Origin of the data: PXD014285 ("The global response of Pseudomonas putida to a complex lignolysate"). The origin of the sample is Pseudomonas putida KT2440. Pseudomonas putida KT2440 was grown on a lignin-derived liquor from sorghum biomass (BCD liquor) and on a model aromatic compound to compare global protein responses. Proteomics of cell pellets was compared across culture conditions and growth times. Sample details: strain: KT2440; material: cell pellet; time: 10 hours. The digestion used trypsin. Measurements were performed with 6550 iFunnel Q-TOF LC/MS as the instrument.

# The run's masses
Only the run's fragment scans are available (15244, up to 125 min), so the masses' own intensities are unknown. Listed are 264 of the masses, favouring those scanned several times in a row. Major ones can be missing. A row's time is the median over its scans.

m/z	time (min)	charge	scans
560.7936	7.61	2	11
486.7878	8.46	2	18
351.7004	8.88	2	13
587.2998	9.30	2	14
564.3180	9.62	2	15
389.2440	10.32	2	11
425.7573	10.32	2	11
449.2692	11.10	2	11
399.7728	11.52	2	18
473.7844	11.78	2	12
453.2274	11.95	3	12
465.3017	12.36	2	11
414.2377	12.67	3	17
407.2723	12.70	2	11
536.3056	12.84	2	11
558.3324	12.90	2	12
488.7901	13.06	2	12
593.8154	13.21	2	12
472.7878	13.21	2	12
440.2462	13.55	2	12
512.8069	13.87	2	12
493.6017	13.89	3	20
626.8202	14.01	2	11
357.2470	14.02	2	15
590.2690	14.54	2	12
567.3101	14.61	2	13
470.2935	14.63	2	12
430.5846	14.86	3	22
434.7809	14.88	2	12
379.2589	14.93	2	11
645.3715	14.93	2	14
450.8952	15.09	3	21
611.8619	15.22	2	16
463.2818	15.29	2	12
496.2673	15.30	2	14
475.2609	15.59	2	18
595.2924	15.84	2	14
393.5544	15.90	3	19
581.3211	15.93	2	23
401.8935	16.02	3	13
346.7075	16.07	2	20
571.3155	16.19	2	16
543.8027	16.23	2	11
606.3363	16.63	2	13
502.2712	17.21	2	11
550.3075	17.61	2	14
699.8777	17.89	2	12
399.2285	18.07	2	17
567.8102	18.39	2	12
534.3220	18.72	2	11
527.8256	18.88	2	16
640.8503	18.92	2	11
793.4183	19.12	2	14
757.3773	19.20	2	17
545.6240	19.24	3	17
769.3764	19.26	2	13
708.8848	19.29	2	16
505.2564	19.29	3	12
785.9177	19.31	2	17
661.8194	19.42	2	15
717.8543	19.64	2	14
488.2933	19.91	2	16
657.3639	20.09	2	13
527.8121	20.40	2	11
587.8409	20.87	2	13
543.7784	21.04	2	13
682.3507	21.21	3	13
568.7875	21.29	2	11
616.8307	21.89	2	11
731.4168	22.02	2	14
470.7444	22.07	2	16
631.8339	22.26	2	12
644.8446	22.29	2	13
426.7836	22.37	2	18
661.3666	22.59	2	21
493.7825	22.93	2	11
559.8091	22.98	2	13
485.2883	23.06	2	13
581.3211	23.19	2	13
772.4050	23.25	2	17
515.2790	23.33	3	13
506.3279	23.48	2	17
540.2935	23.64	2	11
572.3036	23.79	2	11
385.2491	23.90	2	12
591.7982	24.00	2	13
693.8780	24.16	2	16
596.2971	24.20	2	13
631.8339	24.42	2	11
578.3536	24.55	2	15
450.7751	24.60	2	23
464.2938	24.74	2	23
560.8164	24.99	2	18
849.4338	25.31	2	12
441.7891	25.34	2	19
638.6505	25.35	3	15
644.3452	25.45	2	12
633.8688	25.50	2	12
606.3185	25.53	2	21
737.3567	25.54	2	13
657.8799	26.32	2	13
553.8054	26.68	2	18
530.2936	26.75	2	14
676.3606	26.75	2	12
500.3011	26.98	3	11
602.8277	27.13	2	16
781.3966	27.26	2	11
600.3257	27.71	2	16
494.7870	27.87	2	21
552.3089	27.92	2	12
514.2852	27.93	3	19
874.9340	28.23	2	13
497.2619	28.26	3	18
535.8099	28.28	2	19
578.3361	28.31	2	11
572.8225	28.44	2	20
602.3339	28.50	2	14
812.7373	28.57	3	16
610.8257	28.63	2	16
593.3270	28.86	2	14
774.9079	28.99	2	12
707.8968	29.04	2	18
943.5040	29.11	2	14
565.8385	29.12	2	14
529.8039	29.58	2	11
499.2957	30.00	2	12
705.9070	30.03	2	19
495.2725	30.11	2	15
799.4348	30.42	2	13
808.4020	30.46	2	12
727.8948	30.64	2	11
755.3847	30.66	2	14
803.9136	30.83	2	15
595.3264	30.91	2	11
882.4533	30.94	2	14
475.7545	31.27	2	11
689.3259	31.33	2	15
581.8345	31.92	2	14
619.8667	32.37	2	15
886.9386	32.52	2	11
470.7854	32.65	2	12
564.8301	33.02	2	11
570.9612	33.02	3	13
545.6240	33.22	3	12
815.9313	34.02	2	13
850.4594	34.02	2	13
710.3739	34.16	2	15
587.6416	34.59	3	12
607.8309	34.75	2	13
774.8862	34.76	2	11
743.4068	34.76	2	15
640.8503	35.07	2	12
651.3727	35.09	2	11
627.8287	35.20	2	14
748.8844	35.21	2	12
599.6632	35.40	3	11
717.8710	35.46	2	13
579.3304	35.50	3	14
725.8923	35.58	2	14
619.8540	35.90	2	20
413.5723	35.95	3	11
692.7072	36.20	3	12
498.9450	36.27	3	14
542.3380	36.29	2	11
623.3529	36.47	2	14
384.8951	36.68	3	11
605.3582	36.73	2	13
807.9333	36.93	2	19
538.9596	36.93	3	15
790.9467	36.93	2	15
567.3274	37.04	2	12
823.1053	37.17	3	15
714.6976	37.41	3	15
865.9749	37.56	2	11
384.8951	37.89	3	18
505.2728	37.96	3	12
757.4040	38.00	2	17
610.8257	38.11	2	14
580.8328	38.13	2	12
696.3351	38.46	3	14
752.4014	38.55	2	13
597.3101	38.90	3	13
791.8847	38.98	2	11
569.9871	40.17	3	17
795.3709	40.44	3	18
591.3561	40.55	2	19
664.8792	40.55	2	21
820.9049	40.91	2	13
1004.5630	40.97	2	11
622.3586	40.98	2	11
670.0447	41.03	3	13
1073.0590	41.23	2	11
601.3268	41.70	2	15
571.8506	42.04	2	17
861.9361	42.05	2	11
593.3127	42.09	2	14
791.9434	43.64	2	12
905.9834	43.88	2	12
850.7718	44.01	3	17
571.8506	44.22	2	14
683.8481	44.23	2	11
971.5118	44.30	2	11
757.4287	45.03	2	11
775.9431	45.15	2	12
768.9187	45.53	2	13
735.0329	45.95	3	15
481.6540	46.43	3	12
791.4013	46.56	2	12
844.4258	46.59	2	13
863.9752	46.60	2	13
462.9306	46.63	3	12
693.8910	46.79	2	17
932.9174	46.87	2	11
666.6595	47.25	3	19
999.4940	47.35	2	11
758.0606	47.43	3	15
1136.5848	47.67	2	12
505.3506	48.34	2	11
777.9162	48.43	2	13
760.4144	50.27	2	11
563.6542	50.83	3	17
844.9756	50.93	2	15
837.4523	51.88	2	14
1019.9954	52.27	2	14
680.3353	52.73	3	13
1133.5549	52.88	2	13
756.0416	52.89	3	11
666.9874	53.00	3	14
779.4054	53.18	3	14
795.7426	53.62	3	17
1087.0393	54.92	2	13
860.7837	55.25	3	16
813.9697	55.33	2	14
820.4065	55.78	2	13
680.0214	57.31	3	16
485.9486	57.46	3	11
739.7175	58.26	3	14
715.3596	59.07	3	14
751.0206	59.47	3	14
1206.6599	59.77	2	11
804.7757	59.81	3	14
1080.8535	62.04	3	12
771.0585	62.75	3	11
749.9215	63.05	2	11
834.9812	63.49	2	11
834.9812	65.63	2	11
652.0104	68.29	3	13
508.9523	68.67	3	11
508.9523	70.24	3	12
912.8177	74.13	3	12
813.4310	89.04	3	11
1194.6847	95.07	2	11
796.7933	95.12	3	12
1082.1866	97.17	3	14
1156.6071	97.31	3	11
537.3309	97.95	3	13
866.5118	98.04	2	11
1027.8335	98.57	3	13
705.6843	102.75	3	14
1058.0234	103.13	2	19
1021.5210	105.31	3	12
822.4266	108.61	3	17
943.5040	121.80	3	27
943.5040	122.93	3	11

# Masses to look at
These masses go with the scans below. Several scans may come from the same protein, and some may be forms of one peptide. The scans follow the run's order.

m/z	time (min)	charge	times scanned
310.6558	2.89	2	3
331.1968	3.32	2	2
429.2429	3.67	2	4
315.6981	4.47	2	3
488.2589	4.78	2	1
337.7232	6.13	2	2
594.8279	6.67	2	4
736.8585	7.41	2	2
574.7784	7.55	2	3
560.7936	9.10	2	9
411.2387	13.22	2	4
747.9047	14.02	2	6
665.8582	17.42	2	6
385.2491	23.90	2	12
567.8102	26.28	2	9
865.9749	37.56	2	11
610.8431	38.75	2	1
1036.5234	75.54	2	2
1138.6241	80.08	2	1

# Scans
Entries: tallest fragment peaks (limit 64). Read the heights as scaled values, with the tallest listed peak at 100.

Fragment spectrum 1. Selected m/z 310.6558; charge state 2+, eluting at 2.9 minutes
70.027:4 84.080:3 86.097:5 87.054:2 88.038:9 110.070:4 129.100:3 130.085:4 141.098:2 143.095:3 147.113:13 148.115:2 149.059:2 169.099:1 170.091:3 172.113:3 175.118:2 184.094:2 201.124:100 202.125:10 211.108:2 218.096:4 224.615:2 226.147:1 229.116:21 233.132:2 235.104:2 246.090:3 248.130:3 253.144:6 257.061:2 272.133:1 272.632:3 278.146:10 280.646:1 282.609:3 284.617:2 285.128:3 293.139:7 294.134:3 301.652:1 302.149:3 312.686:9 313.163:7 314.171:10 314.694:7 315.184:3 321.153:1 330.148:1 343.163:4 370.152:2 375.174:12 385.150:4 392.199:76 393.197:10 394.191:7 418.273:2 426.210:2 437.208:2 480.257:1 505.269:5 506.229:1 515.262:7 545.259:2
Peak identities: -
Top hit: not identified

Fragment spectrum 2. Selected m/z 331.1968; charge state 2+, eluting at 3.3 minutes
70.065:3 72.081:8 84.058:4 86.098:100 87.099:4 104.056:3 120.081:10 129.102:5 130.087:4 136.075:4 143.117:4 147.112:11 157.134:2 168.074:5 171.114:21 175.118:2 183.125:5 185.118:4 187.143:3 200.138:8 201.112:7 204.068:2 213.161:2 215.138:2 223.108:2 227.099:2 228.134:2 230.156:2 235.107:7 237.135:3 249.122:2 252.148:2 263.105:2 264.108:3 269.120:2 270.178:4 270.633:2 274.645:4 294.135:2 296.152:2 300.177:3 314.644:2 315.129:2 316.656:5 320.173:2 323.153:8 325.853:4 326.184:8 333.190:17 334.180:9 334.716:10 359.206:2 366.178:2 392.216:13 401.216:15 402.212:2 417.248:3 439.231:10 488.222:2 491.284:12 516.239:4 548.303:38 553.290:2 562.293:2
Peak identities: 147.112 y1 +K, 392.216 y4 +SSA, 491.284 y5 +V, 548.303 y6 +G, 171.114 b2 +LG, 270.178 b3 +V, 129.102 y1-H2O, 130.087 y1-NH3, 200.138 y2-H2O, 237.135 y5-H2O^2, 143.117 a2, 72.081 imm. V, 86.098 imm. L/I
Top hit: LGVSSAK
Conf.: 0.90
Protein: Amino-acid ABC transporter-binding protein YhdW (yhdW, Q88NB5)

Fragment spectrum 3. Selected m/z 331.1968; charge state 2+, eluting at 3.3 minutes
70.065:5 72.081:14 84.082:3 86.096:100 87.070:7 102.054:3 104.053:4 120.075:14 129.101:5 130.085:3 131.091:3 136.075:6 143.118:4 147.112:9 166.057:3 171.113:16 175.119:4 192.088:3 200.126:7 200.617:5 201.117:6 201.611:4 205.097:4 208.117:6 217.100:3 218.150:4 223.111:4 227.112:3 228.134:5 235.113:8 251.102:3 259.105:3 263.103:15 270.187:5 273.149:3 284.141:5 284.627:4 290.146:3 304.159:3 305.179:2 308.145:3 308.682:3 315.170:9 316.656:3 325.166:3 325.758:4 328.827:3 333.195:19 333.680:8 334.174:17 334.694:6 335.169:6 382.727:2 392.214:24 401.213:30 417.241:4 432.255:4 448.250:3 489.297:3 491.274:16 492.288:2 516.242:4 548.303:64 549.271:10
Same precursor as scan 2 and at about the same time. The peaks in common include that scan's b2, y1, y4, y5 and y6.
Peak identities: 147.112 y1 +K, 218.150 y2 +A, 305.179 y3 +S, 392.214 y4 +S, 491.274 y5 +V, 548.303 y6 +G, 171.113 b2 +LG, 129.101 y1-H2O, 130.085 y1-NH3, 143.118 a2, 72.081 imm. V, 86.096 imm. L/I
Top hit: LGVSSAK
Conf.: 0.99
Protein: Amino-acid ABC transporter-binding protein YhdW (yhdW, Q88NB5)

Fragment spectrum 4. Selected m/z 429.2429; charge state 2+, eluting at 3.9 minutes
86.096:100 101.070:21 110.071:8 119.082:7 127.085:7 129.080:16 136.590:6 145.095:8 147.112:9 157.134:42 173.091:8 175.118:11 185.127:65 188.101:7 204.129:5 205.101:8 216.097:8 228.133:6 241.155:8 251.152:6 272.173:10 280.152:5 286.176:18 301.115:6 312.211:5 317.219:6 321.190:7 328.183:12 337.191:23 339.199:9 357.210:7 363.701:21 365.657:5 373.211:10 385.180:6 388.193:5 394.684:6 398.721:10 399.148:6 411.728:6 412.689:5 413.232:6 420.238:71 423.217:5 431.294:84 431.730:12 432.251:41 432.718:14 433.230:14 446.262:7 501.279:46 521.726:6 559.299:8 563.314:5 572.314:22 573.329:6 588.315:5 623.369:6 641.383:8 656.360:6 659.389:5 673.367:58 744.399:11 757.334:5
Peak identities: 175.118 y1 +R, 272.173 y2 +P, 501.279 y4 +QT, 572.314 y5 +A, 673.367 y6 +T, 337.191 y6^2, 744.399 y7 +A, 185.127 b2 +LA, 286.176 b3 +T, 357.210 b4 +A, 328.183 y6-H2O^2, 363.701 y7-H2O^2, 339.199 b4-H2O, 157.134 a2, 420.238 prec-H2O^2, 173.091 int(AT), 86.096 imm. L/I, 101.070 imm. Q
Top hit: LATAQTPR
Conf.: 0.99
Protein: Carbonic anhydrase (cynT, Q88RM9)

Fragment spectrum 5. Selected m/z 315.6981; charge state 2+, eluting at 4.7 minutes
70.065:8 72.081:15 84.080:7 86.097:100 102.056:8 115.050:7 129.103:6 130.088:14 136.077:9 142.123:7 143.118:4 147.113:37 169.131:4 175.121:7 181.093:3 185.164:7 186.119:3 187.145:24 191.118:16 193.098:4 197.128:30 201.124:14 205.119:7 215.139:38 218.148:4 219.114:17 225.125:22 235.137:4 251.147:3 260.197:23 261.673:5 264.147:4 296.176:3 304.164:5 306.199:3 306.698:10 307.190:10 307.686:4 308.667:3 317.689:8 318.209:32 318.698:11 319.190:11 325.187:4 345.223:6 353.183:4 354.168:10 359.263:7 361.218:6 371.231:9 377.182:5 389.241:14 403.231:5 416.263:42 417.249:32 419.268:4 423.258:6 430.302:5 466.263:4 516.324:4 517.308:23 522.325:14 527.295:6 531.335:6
Peak identities: -
Top hit: unassigned

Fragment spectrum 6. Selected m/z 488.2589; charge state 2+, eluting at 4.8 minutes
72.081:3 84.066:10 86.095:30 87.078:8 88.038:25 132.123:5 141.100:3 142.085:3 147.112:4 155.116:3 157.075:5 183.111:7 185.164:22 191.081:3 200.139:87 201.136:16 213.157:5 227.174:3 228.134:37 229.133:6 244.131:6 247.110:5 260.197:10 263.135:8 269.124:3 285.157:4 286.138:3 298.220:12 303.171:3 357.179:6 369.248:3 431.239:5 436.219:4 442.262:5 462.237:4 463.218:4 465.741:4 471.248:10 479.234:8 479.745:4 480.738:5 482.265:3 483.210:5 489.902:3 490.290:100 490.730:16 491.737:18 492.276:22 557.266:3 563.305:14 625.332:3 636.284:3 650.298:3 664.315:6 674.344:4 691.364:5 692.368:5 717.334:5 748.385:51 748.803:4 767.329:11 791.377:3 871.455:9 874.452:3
Peak identities: 147.112 y1 +K, 260.197 y2 +L, 563.305 y5 +STD, 691.364 y6 +Q, 748.385 y7 +G, 431.239 y8^2 +L, 228.134 b2 +NL, 285.157 b3 +G, 674.344 y6-NH3, 200.139 a2, 479.745 prec-NH3^2, 86.095 imm. L/I, 88.038 imm. D
Top hit: NLGQSTDLK
Conf.: 0.90
Protein: Amino-acid ABC transporter-binding protein YhdW (yhdW, Q88NB5)

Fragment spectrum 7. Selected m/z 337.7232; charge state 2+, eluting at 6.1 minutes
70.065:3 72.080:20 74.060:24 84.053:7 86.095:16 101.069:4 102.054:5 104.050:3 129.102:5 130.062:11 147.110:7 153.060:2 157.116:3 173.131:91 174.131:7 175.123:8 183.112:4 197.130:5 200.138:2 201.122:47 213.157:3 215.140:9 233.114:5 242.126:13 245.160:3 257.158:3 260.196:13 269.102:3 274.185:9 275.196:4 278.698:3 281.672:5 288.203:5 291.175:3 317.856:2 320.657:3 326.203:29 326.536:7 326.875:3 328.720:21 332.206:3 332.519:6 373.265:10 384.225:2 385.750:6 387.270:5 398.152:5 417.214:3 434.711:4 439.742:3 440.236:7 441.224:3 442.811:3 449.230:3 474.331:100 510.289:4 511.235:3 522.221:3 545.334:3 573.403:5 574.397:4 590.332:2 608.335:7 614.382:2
Peak identities: -
Top hit: unidentified

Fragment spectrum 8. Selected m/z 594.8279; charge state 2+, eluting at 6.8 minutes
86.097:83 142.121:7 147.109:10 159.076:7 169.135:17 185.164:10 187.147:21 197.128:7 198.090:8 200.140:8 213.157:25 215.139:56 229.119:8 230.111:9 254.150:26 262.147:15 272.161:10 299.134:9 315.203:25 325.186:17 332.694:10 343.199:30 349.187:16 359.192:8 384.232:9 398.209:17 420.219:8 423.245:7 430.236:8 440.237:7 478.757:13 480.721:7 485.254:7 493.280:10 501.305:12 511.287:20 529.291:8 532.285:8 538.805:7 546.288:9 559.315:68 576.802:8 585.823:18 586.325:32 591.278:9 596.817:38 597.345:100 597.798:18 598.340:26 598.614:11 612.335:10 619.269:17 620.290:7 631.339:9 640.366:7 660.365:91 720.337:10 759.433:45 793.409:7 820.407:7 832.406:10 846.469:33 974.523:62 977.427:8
Peak identities: 262.147 y2 +SR, 349.187 y3 +S, 559.315 y5 +PI, 660.365 y6 +T, 759.433 y7 +V, 846.469 y8 +S, 974.523 y10 +GA, 215.139 b2 +LT, 272.161 b3 +G, 343.199 b4 +A, 430.236 b5 +S, 529.291 b6 +V, 478.757 y10-H2O^2, 197.128 b2-H2O, 254.150 b3-H2O, 325.186 b4-H2O, 511.287 b6-H2O, 612.335 b7-H2O, 187.147 a2, 315.203 a4, 501.305 a6, 585.823 prec-H2O^2, 586.325 prec-NH3^2, 159.076 int(TG), 230.111 int(TGA), 359.192 int(ASVT), 86.097 imm. L/I
Top hit: LTGASVTPISSR
Conf.: 0.99
Protein: Polyhydroxyalkanoate granule-associated protein GA2 (PP_5007, Q88D21)

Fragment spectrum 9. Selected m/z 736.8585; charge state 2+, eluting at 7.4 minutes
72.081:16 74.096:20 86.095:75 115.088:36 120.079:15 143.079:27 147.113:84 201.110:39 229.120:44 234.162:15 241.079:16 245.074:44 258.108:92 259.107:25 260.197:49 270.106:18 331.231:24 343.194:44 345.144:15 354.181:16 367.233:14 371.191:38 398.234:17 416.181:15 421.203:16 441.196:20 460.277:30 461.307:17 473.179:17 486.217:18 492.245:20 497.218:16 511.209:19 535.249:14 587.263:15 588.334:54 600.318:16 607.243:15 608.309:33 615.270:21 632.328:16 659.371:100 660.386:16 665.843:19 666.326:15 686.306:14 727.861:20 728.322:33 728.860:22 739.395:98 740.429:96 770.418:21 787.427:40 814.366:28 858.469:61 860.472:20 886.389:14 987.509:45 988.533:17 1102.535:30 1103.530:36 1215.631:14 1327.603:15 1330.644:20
Peak identities: 147.113 y1 +K, 260.197 y2 +L, 331.231 y3 +A, 460.277 y4 +E, 588.334 y5 +Q, 659.371 y6 +A, 787.427 y7 +Q, 858.469 y8 +A, 987.509 y9 +E, 1102.535 y10 +D, 1215.631 y11 +L, 608.309 y11^2, 1330.644 y12 +D, 143.079 b2 +AA, 258.108 b3 +D, 371.191 b4 +L, 486.217 b5 +D, 615.270 b6 +E, 686.306 b7 +A, 814.366 b8 +Q, 115.088 a2, 343.194 a4, 587.263 a6, 727.861 prec-H2O^2, 229.120 int(DL), 245.074 int(DE), 86.095 imm. L/I, 1103.530 y10+i
Top hit: AADLDEAQAQEALK
Conf.: 0.99
Protein: ATP synthase epsilon chain (atpC, Q88BX5)

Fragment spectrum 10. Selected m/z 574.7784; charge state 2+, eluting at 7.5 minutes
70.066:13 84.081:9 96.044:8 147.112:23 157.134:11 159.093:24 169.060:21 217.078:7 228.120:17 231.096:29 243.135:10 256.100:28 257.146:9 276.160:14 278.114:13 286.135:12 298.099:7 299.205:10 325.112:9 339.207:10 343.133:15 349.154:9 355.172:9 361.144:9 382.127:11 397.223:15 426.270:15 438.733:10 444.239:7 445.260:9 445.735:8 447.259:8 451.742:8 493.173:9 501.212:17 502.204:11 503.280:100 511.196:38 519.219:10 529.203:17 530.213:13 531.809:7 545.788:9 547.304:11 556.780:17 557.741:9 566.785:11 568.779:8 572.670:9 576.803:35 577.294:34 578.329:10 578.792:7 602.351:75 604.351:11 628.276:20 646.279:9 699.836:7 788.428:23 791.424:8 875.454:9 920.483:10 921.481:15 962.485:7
Peak identities: 147.112 y1 +K, 276.160 y2 +E, 503.280 y5 +GGI, 602.351 y6 +V, 788.428 y7 +W, 875.454 y8 +S, 962.485 y9 +S, 646.279 b6, 243.135 y5-H2O^2, 169.060 b2-H2O, 529.203 b5-H2O, 628.276 b6-H2O, 84.081 imm. K-NH3, 159.093 imm. W
Top hit: EGSSWVGGIEK
Conf.: 0.99
Protein: Polyhydroxyalkanoate granule-associated protein GA2 (PP_5007, Q88D21)

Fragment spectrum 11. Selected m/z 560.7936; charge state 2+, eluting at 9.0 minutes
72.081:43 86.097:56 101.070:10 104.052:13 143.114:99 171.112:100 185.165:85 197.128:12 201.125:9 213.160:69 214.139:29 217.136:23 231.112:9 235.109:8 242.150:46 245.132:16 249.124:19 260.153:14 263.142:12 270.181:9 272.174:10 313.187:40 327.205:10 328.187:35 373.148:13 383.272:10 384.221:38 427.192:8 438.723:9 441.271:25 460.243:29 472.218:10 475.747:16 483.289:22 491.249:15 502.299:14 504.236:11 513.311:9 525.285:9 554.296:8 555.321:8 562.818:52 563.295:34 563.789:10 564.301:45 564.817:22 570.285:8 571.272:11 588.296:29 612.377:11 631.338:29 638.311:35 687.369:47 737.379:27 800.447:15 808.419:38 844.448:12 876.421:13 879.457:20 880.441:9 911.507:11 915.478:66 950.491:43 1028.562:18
Peak identities: 491.249 y5, 638.311 y6 +F, 737.379 y7 +V, 808.419 y8 +A, 879.457 y9 +A, 950.491 y10 +A, 475.747 y10^2, 525.285 y11^2 +V, 171.112 b2 +AV, 242.150 b3 +A, 313.187 b4 +A, 384.221 b5 +A, 483.289 b6 +V, 687.369 b8 +FG, 72.081 imm. V
Top hit: AVAAAVFGDATK
Conf.: 0.90
Protein: Amino-acid ABC transporter-binding protein YhdW (yhdW, Q88NB5)

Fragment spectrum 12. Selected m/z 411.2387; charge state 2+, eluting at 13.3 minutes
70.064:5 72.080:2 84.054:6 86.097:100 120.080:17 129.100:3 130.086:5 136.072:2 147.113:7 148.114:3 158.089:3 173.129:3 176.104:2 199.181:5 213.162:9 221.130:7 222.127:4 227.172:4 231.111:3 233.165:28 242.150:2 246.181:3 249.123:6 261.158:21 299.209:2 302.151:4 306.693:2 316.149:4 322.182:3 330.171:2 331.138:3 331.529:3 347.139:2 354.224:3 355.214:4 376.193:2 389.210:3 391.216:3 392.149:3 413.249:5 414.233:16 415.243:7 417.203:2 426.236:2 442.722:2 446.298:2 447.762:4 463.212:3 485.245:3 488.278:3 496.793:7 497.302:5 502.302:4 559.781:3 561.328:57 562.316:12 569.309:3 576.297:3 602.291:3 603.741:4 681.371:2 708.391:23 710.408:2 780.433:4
Peak identities: 147.113 y1 +K, 246.181 y2 +V, 446.298 y4 +SL, 561.328 y5 +D, 708.391 y6 +F, 261.158 b2 +LF, 376.193 b3 +D, 463.212 b4 +S, 576.297 b5 +L, 130.086 y1-NH3, 233.165 a2, 213.162 int(LV), 316.149 int(DSL), 72.080 imm. V, 86.097 imm. L/I, 120.080 imm. F
Top hit: LFDSLVK
Conf.: 0.95
Protein: Polyhydroxyalkanoate granule-associated protein GA2 (PP_5007, Q88D21)

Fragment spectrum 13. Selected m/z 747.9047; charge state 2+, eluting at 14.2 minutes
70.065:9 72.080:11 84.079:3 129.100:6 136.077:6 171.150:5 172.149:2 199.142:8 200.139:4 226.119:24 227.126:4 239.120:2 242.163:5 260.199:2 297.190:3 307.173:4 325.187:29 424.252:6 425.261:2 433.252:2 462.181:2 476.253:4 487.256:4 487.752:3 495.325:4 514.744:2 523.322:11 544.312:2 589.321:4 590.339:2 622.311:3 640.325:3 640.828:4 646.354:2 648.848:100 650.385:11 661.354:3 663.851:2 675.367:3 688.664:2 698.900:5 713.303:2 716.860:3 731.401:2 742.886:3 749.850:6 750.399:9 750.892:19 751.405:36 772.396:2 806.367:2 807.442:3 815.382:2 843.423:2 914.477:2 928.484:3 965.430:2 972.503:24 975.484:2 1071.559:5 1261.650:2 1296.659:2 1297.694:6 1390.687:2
Peak identities: 260.199 y2 +LK, 675.367 y7, 972.503 y10 +PAE, 1071.559 y11 +V, 1296.659 y13 +PQ, 648.848 y13^2, 199.142 b2 +VV, 424.252 b4 +PQ, 523.322 b5 +V, 129.100 y1-H2O, 640.325 y13-NH3^2, 171.150 a2, 495.325 a5, 226.119 int(PQ), 325.187 int(VPQ), 70.065 imm. P, 72.080 imm. V, 84.079 imm. K-NH3, 640.828 y13-NH3^2+i
Top hit: VVPQVPAESADAALK
Conf.: 0.90
Protein: Carbonic anhydrase (cynT, Q88RM9)

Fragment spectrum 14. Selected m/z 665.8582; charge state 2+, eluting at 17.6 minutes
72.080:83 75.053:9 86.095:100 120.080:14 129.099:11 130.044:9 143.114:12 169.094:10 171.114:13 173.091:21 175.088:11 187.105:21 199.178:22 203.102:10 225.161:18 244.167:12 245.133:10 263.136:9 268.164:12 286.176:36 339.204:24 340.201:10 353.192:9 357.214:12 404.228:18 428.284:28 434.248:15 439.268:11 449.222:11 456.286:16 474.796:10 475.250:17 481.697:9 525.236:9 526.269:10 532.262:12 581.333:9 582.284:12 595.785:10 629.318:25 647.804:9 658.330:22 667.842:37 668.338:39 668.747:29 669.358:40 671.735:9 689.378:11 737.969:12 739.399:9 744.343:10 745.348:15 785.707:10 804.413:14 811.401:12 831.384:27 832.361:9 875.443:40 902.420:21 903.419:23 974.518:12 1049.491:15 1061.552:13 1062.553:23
Peak identities: 475.250 y4, 689.378 y6 +LT, 804.413 y7 +D, 875.443 y8 +A, 974.518 y9 +V, 1061.552 y10 +S, 171.114 b2 +LG, 357.214 b4 +VS, 456.286 b5 +V, 339.204 b4-H2O, 268.164 int(VSV-H2O), 286.176 int(VSV), 72.080 imm. V, 86.095 imm. L/I
Top hit: LGVSVADLTAEQK
Conf.: 0.99
Protein: Probable periplasmic serine endoprotease DegP-like (Pput_4291, A5W8F5)

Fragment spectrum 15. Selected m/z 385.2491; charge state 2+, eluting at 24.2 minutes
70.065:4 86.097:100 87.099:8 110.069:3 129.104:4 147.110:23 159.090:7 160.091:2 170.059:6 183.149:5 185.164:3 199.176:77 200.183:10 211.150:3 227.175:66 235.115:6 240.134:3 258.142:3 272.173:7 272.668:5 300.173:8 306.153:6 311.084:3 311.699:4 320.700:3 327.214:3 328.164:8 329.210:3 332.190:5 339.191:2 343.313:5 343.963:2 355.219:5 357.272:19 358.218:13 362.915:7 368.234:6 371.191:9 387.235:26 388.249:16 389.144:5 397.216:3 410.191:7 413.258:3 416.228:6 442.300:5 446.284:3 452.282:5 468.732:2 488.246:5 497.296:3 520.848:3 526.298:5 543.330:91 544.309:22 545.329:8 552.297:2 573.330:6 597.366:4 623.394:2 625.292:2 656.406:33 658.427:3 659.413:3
Peak identities: -
Top hit: none found

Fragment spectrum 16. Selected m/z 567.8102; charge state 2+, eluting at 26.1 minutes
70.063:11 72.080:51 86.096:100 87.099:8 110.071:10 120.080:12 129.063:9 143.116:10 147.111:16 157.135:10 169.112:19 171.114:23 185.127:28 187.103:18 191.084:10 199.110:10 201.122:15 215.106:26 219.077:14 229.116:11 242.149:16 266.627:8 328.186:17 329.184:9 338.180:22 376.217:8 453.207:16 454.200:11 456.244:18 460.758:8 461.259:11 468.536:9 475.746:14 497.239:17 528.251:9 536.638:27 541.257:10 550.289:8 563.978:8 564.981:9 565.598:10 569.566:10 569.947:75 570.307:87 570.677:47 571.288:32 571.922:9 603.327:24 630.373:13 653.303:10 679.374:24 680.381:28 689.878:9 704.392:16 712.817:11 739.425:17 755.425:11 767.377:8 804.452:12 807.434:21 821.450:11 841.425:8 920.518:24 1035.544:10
Peak identities: 338.180 y2 +YR, 453.207 y3 +D, 679.374 y5 +IL, 807.434 y6 +Q, 920.518 y7 +L, 460.758 y7^2, 1035.544 y8 +D, 328.186 b3 +VDL, 456.244 b4 +Q, 72.080 imm. V, 86.096 imm. L/I, 87.099 imm. L/I+i
Top hit: VDLQILDYR
Conf.: 0.99
Protein: Probable fatty acid methyltransferase (P31049)

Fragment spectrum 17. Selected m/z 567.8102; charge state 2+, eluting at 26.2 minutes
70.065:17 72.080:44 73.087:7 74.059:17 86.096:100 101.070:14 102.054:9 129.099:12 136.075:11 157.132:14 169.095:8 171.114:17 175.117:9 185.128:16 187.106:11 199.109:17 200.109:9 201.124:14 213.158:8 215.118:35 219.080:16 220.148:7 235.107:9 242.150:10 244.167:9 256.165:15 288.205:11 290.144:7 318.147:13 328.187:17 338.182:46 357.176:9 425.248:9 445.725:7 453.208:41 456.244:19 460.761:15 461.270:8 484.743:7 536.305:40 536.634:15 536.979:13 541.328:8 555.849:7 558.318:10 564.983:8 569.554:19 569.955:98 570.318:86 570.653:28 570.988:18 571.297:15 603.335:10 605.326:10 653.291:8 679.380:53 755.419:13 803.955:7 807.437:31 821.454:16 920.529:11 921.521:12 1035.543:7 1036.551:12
Same precursor as scan 16 and at about the same time. Recurring here: that scan's b4, y2, y3, y5, y6, y7, y7^2 and y8.
Peak identities: 175.117 y1 +R, 338.182 y2 +Y, 453.208 y3 +D, 679.380 y5 +IL, 807.437 y6 +Q, 920.529 y7 +L, 460.761 y7^2, 1035.543 y8 +D, 328.187 b3 +VDL, 456.244 b4 +Q, 187.106 a2, 357.176 int(DLQ), 72.080 imm. V, 86.096 imm. L/I, 101.070 imm. Q, 136.075 imm. Y
Top hit: VDLQILDYR
Conf.: 0.99
Protein: Probable fatty acid methyltransferase (P31049)

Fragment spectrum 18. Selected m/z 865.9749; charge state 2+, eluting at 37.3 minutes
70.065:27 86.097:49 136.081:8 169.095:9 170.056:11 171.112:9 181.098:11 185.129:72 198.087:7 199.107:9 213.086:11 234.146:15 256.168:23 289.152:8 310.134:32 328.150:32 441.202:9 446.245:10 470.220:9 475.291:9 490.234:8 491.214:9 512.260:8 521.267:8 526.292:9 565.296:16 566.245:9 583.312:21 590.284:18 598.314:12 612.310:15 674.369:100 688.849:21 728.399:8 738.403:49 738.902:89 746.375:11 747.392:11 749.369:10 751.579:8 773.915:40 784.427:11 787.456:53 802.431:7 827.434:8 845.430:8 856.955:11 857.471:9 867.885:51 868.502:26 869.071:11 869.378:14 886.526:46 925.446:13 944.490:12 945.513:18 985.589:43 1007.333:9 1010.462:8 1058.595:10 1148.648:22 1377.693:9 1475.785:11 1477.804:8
Peak identities: 234.146 y2 +SK, 674.369 y6, 787.456 y7 +L, 886.526 y8 +V, 985.589 y9 +V, 1148.648 y10 +Y, 1475.785 y13 +PTE, 738.403 y13^2, 773.915 y14^2 +A, 185.129 b2 +LA, 256.168 b3 +A, 583.312 b6 +PTE, 746.375 b7 +Y, 845.430 b8 +V, 944.490 b9 +V, 868.502 y8-H2O, 565.296 b6-H2O, 827.434 b8-H2O, 857.471 prec-NH3^2, 171.112 int(PT-CO), 181.098 int(PT-H2O), 199.107 int(PT), 328.150 int(PTE), 475.291 int(YVVL), 491.214 int(PTEY), 590.284 int(PTEYV), 70.065 imm. P, 86.097 imm. L/I
Top hit: LAAPTEYVVLPETISK
Conf.: 0.99
Protein: Amino-acid ABC transporter-binding protein YhdW (yhdW, Q88NB5)

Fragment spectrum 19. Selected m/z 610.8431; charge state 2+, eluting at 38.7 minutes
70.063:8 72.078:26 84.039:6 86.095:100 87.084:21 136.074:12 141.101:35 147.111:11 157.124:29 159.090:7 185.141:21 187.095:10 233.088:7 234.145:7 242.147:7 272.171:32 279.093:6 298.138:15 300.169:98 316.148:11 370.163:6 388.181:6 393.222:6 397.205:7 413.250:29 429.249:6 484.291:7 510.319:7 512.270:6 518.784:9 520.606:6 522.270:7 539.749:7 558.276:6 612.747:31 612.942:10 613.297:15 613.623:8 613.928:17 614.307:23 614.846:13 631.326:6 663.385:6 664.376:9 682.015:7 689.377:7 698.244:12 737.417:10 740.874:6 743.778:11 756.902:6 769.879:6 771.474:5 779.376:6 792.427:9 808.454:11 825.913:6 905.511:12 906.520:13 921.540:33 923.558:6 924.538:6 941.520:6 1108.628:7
Peak identities: 147.111 y1 +K, 234.145 y2 +S, 397.205 y3 +Y, 737.417 y7, 808.454 y8 +A, 921.540 y9 +L, 300.169 b2 +IW, 413.250 b3 +L, 484.291 b4 +A, 272.171 a2, 242.147 int(LAG), 86.095 imm. L/I, 136.074 imm. Y, 159.090 imm. W
Top hit: IWLAGLGIYSK
Conf.: 0.90
Protein: Polyhydroxyalkanoate granule-associated protein GA2 (PP_5007, Q88D21)
Probably co-isolated: DSILEAAFGGIK (2+, m/z 610.83): 316.148 b3, 558.276 b5, 663.385 y7, 792.427 y8, 905.511 y9

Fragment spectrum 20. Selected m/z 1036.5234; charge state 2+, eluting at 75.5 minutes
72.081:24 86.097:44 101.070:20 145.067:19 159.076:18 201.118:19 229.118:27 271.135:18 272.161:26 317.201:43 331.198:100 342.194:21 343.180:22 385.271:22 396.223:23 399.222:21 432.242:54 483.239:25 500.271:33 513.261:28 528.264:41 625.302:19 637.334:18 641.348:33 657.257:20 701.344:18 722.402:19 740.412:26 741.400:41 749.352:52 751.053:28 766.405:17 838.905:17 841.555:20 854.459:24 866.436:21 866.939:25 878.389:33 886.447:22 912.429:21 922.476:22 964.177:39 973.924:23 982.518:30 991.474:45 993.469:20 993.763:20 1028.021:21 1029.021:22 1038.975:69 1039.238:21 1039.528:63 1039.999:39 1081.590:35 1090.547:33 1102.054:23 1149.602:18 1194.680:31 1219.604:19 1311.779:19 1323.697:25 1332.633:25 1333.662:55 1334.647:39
Peak identities: 331.198 y3 +PSK, 432.242 y4 +T, 749.352 y7 +GEM, 878.389 y8 +E, 991.474 y9 +L, 1090.547 y10 +V, 1332.633 y12 +NQ, 922.476 y17^2, 229.118 b2 +DL, 399.222 b4 +IG, 528.264 b5 +E, 641.348 b6 +L, 740.412 b7 +V, 854.459 b8 +N, 982.518 b9 +Q, 1081.590 b10 +V, 1194.680 b11 +L, 1323.697 b12 +E, 722.402 b7-H2O, 500.271 a5, 1028.021 prec-NH3^2, 72.081 imm. V, 86.097 imm. L/I, 101.070 imm. Q
Top hit: DLIGELVNQVLEGEMTPSK
Conf.: 0.99
Protein: Uricase/urate oxidase (puuD, Q88IA0)

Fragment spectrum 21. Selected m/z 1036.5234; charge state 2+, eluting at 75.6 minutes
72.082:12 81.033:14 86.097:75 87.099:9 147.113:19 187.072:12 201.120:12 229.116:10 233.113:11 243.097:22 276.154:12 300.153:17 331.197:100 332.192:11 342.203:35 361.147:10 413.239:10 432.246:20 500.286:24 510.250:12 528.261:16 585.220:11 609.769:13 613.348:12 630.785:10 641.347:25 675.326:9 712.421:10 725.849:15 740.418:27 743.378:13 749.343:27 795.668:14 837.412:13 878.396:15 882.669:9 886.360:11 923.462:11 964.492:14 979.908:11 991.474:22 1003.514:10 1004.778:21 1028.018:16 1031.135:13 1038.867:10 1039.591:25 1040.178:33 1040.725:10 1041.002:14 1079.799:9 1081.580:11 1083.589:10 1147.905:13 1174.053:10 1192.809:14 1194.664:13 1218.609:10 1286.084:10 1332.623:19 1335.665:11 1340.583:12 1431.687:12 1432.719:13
The same precursor as scan 20 and at about the same time. Shared peaks include scan 20's b10, b11, y3, y4, y7, y8, y9 and y12.
Peak identities: 147.113 y1 +K, 331.197 y3 +PS, 432.246 y4 +T, 749.343 y7 +GEM, 878.396 y8 +E, 991.474 y9 +L, 1218.609 y11 +QV, 1332.623 y12 +N, 1431.687 y13 +V, 837.412 y15^2 +EL, 229.116 b2 +DL, 342.203 b3 +I, 528.261 b5 +GE, 641.347 b6 +L, 740.418 b7 +V, 1081.580 b10 +NQV, 1194.664 b11 +L, 510.250 b5-H2O, 964.492 b9-H2O, 201.120 a2, 613.348 a6, 712.421 a7, 1028.018 prec-NH3^2, 187.072 int(GE), 300.153 int(IGE), 413.239 int(LIGE), 72.082 imm. V, 86.097 imm. L/I, 87.099 imm. L/I+i
Top hit: DLIGELVNQVLEGEMTPSK
Conf.: 0.99
Protein: Uricase/urate oxidase (puuD, Q88IA0)

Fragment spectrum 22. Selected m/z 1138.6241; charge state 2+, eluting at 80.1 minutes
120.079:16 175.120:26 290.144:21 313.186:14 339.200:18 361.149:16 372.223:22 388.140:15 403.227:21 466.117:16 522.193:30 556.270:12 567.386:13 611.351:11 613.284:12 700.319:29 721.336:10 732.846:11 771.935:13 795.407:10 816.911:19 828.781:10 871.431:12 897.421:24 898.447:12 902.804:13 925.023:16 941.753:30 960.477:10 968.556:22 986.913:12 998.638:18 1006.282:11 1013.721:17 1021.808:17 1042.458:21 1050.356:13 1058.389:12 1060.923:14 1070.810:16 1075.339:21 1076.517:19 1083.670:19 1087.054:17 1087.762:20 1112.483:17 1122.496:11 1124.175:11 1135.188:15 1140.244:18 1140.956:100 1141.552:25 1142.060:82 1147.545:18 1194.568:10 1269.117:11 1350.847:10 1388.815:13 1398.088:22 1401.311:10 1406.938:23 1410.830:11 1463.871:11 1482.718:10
Peak identities: -
Top hit: unidentified

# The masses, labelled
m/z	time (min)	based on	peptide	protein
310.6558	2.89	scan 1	no label	-
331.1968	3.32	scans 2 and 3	LGVSSAK	yhdW
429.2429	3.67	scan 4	LATAQTPR	cynT
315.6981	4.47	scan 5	no label	-
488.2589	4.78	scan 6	NLGQSTDLK	yhdW
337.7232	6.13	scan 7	no label	-
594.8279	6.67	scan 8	LTGASVTPISSR	Polyhydroxyalkanoate granule-associated protein GA2 (Q88D21)
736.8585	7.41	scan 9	AADLDEAQAQEALK	atpC
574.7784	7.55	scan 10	EGSSWVGGIEK	Polyhydroxyalkanoate granule-associated protein GA2 (Q88D21)
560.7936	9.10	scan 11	AVAAAVFGDATK	yhdW
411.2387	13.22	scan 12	LFDSLVK	Polyhydroxyalkanoate granule-associated protein GA2 (Q88D21)
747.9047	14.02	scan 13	VVPQVPAESADAALK	cynT
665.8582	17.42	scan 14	LGVSVADLTAEQK	Pput_4291
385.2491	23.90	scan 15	no label	-
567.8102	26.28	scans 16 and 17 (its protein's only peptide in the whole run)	VDLQILDYR	Probable fatty acid methyltransferase (P31049) (rests on one peptide)
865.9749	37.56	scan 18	LAAPTEYVVLPETISK	yhdW
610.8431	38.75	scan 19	IWLAGLGIYSK	Polyhydroxyalkanoate granule-associated protein GA2 (Q88D21)
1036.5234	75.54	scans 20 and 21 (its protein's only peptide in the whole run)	DLIGELVNQVLEGEMTPSK	puuD (rests on one peptide)
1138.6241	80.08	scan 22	no label	-

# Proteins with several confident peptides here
- Scans 2, 3, 6, 11 and 18: 4 peptides of Amino-acid ABC transporter-binding protein YhdW (yhdW, Q88NB5). These scans cover residues 68-79, 137-143, 210-225 and 313-321 of its 342 residues.
- Scans 4 and 13: 2 peptides of Carbonic anhydrase (cynT, Q88RM9). These scans cover residues 9-23 and 47-54 of its 239 residues.
- Scans 8, 10, 12 and 19: 4 peptides of Polyhydroxyalkanoate granule-associated protein GA2 (PP_5007, Q88D21). These scans cover residues 10-20, 25-35, 43-49 and 131-142 of its 261 residues.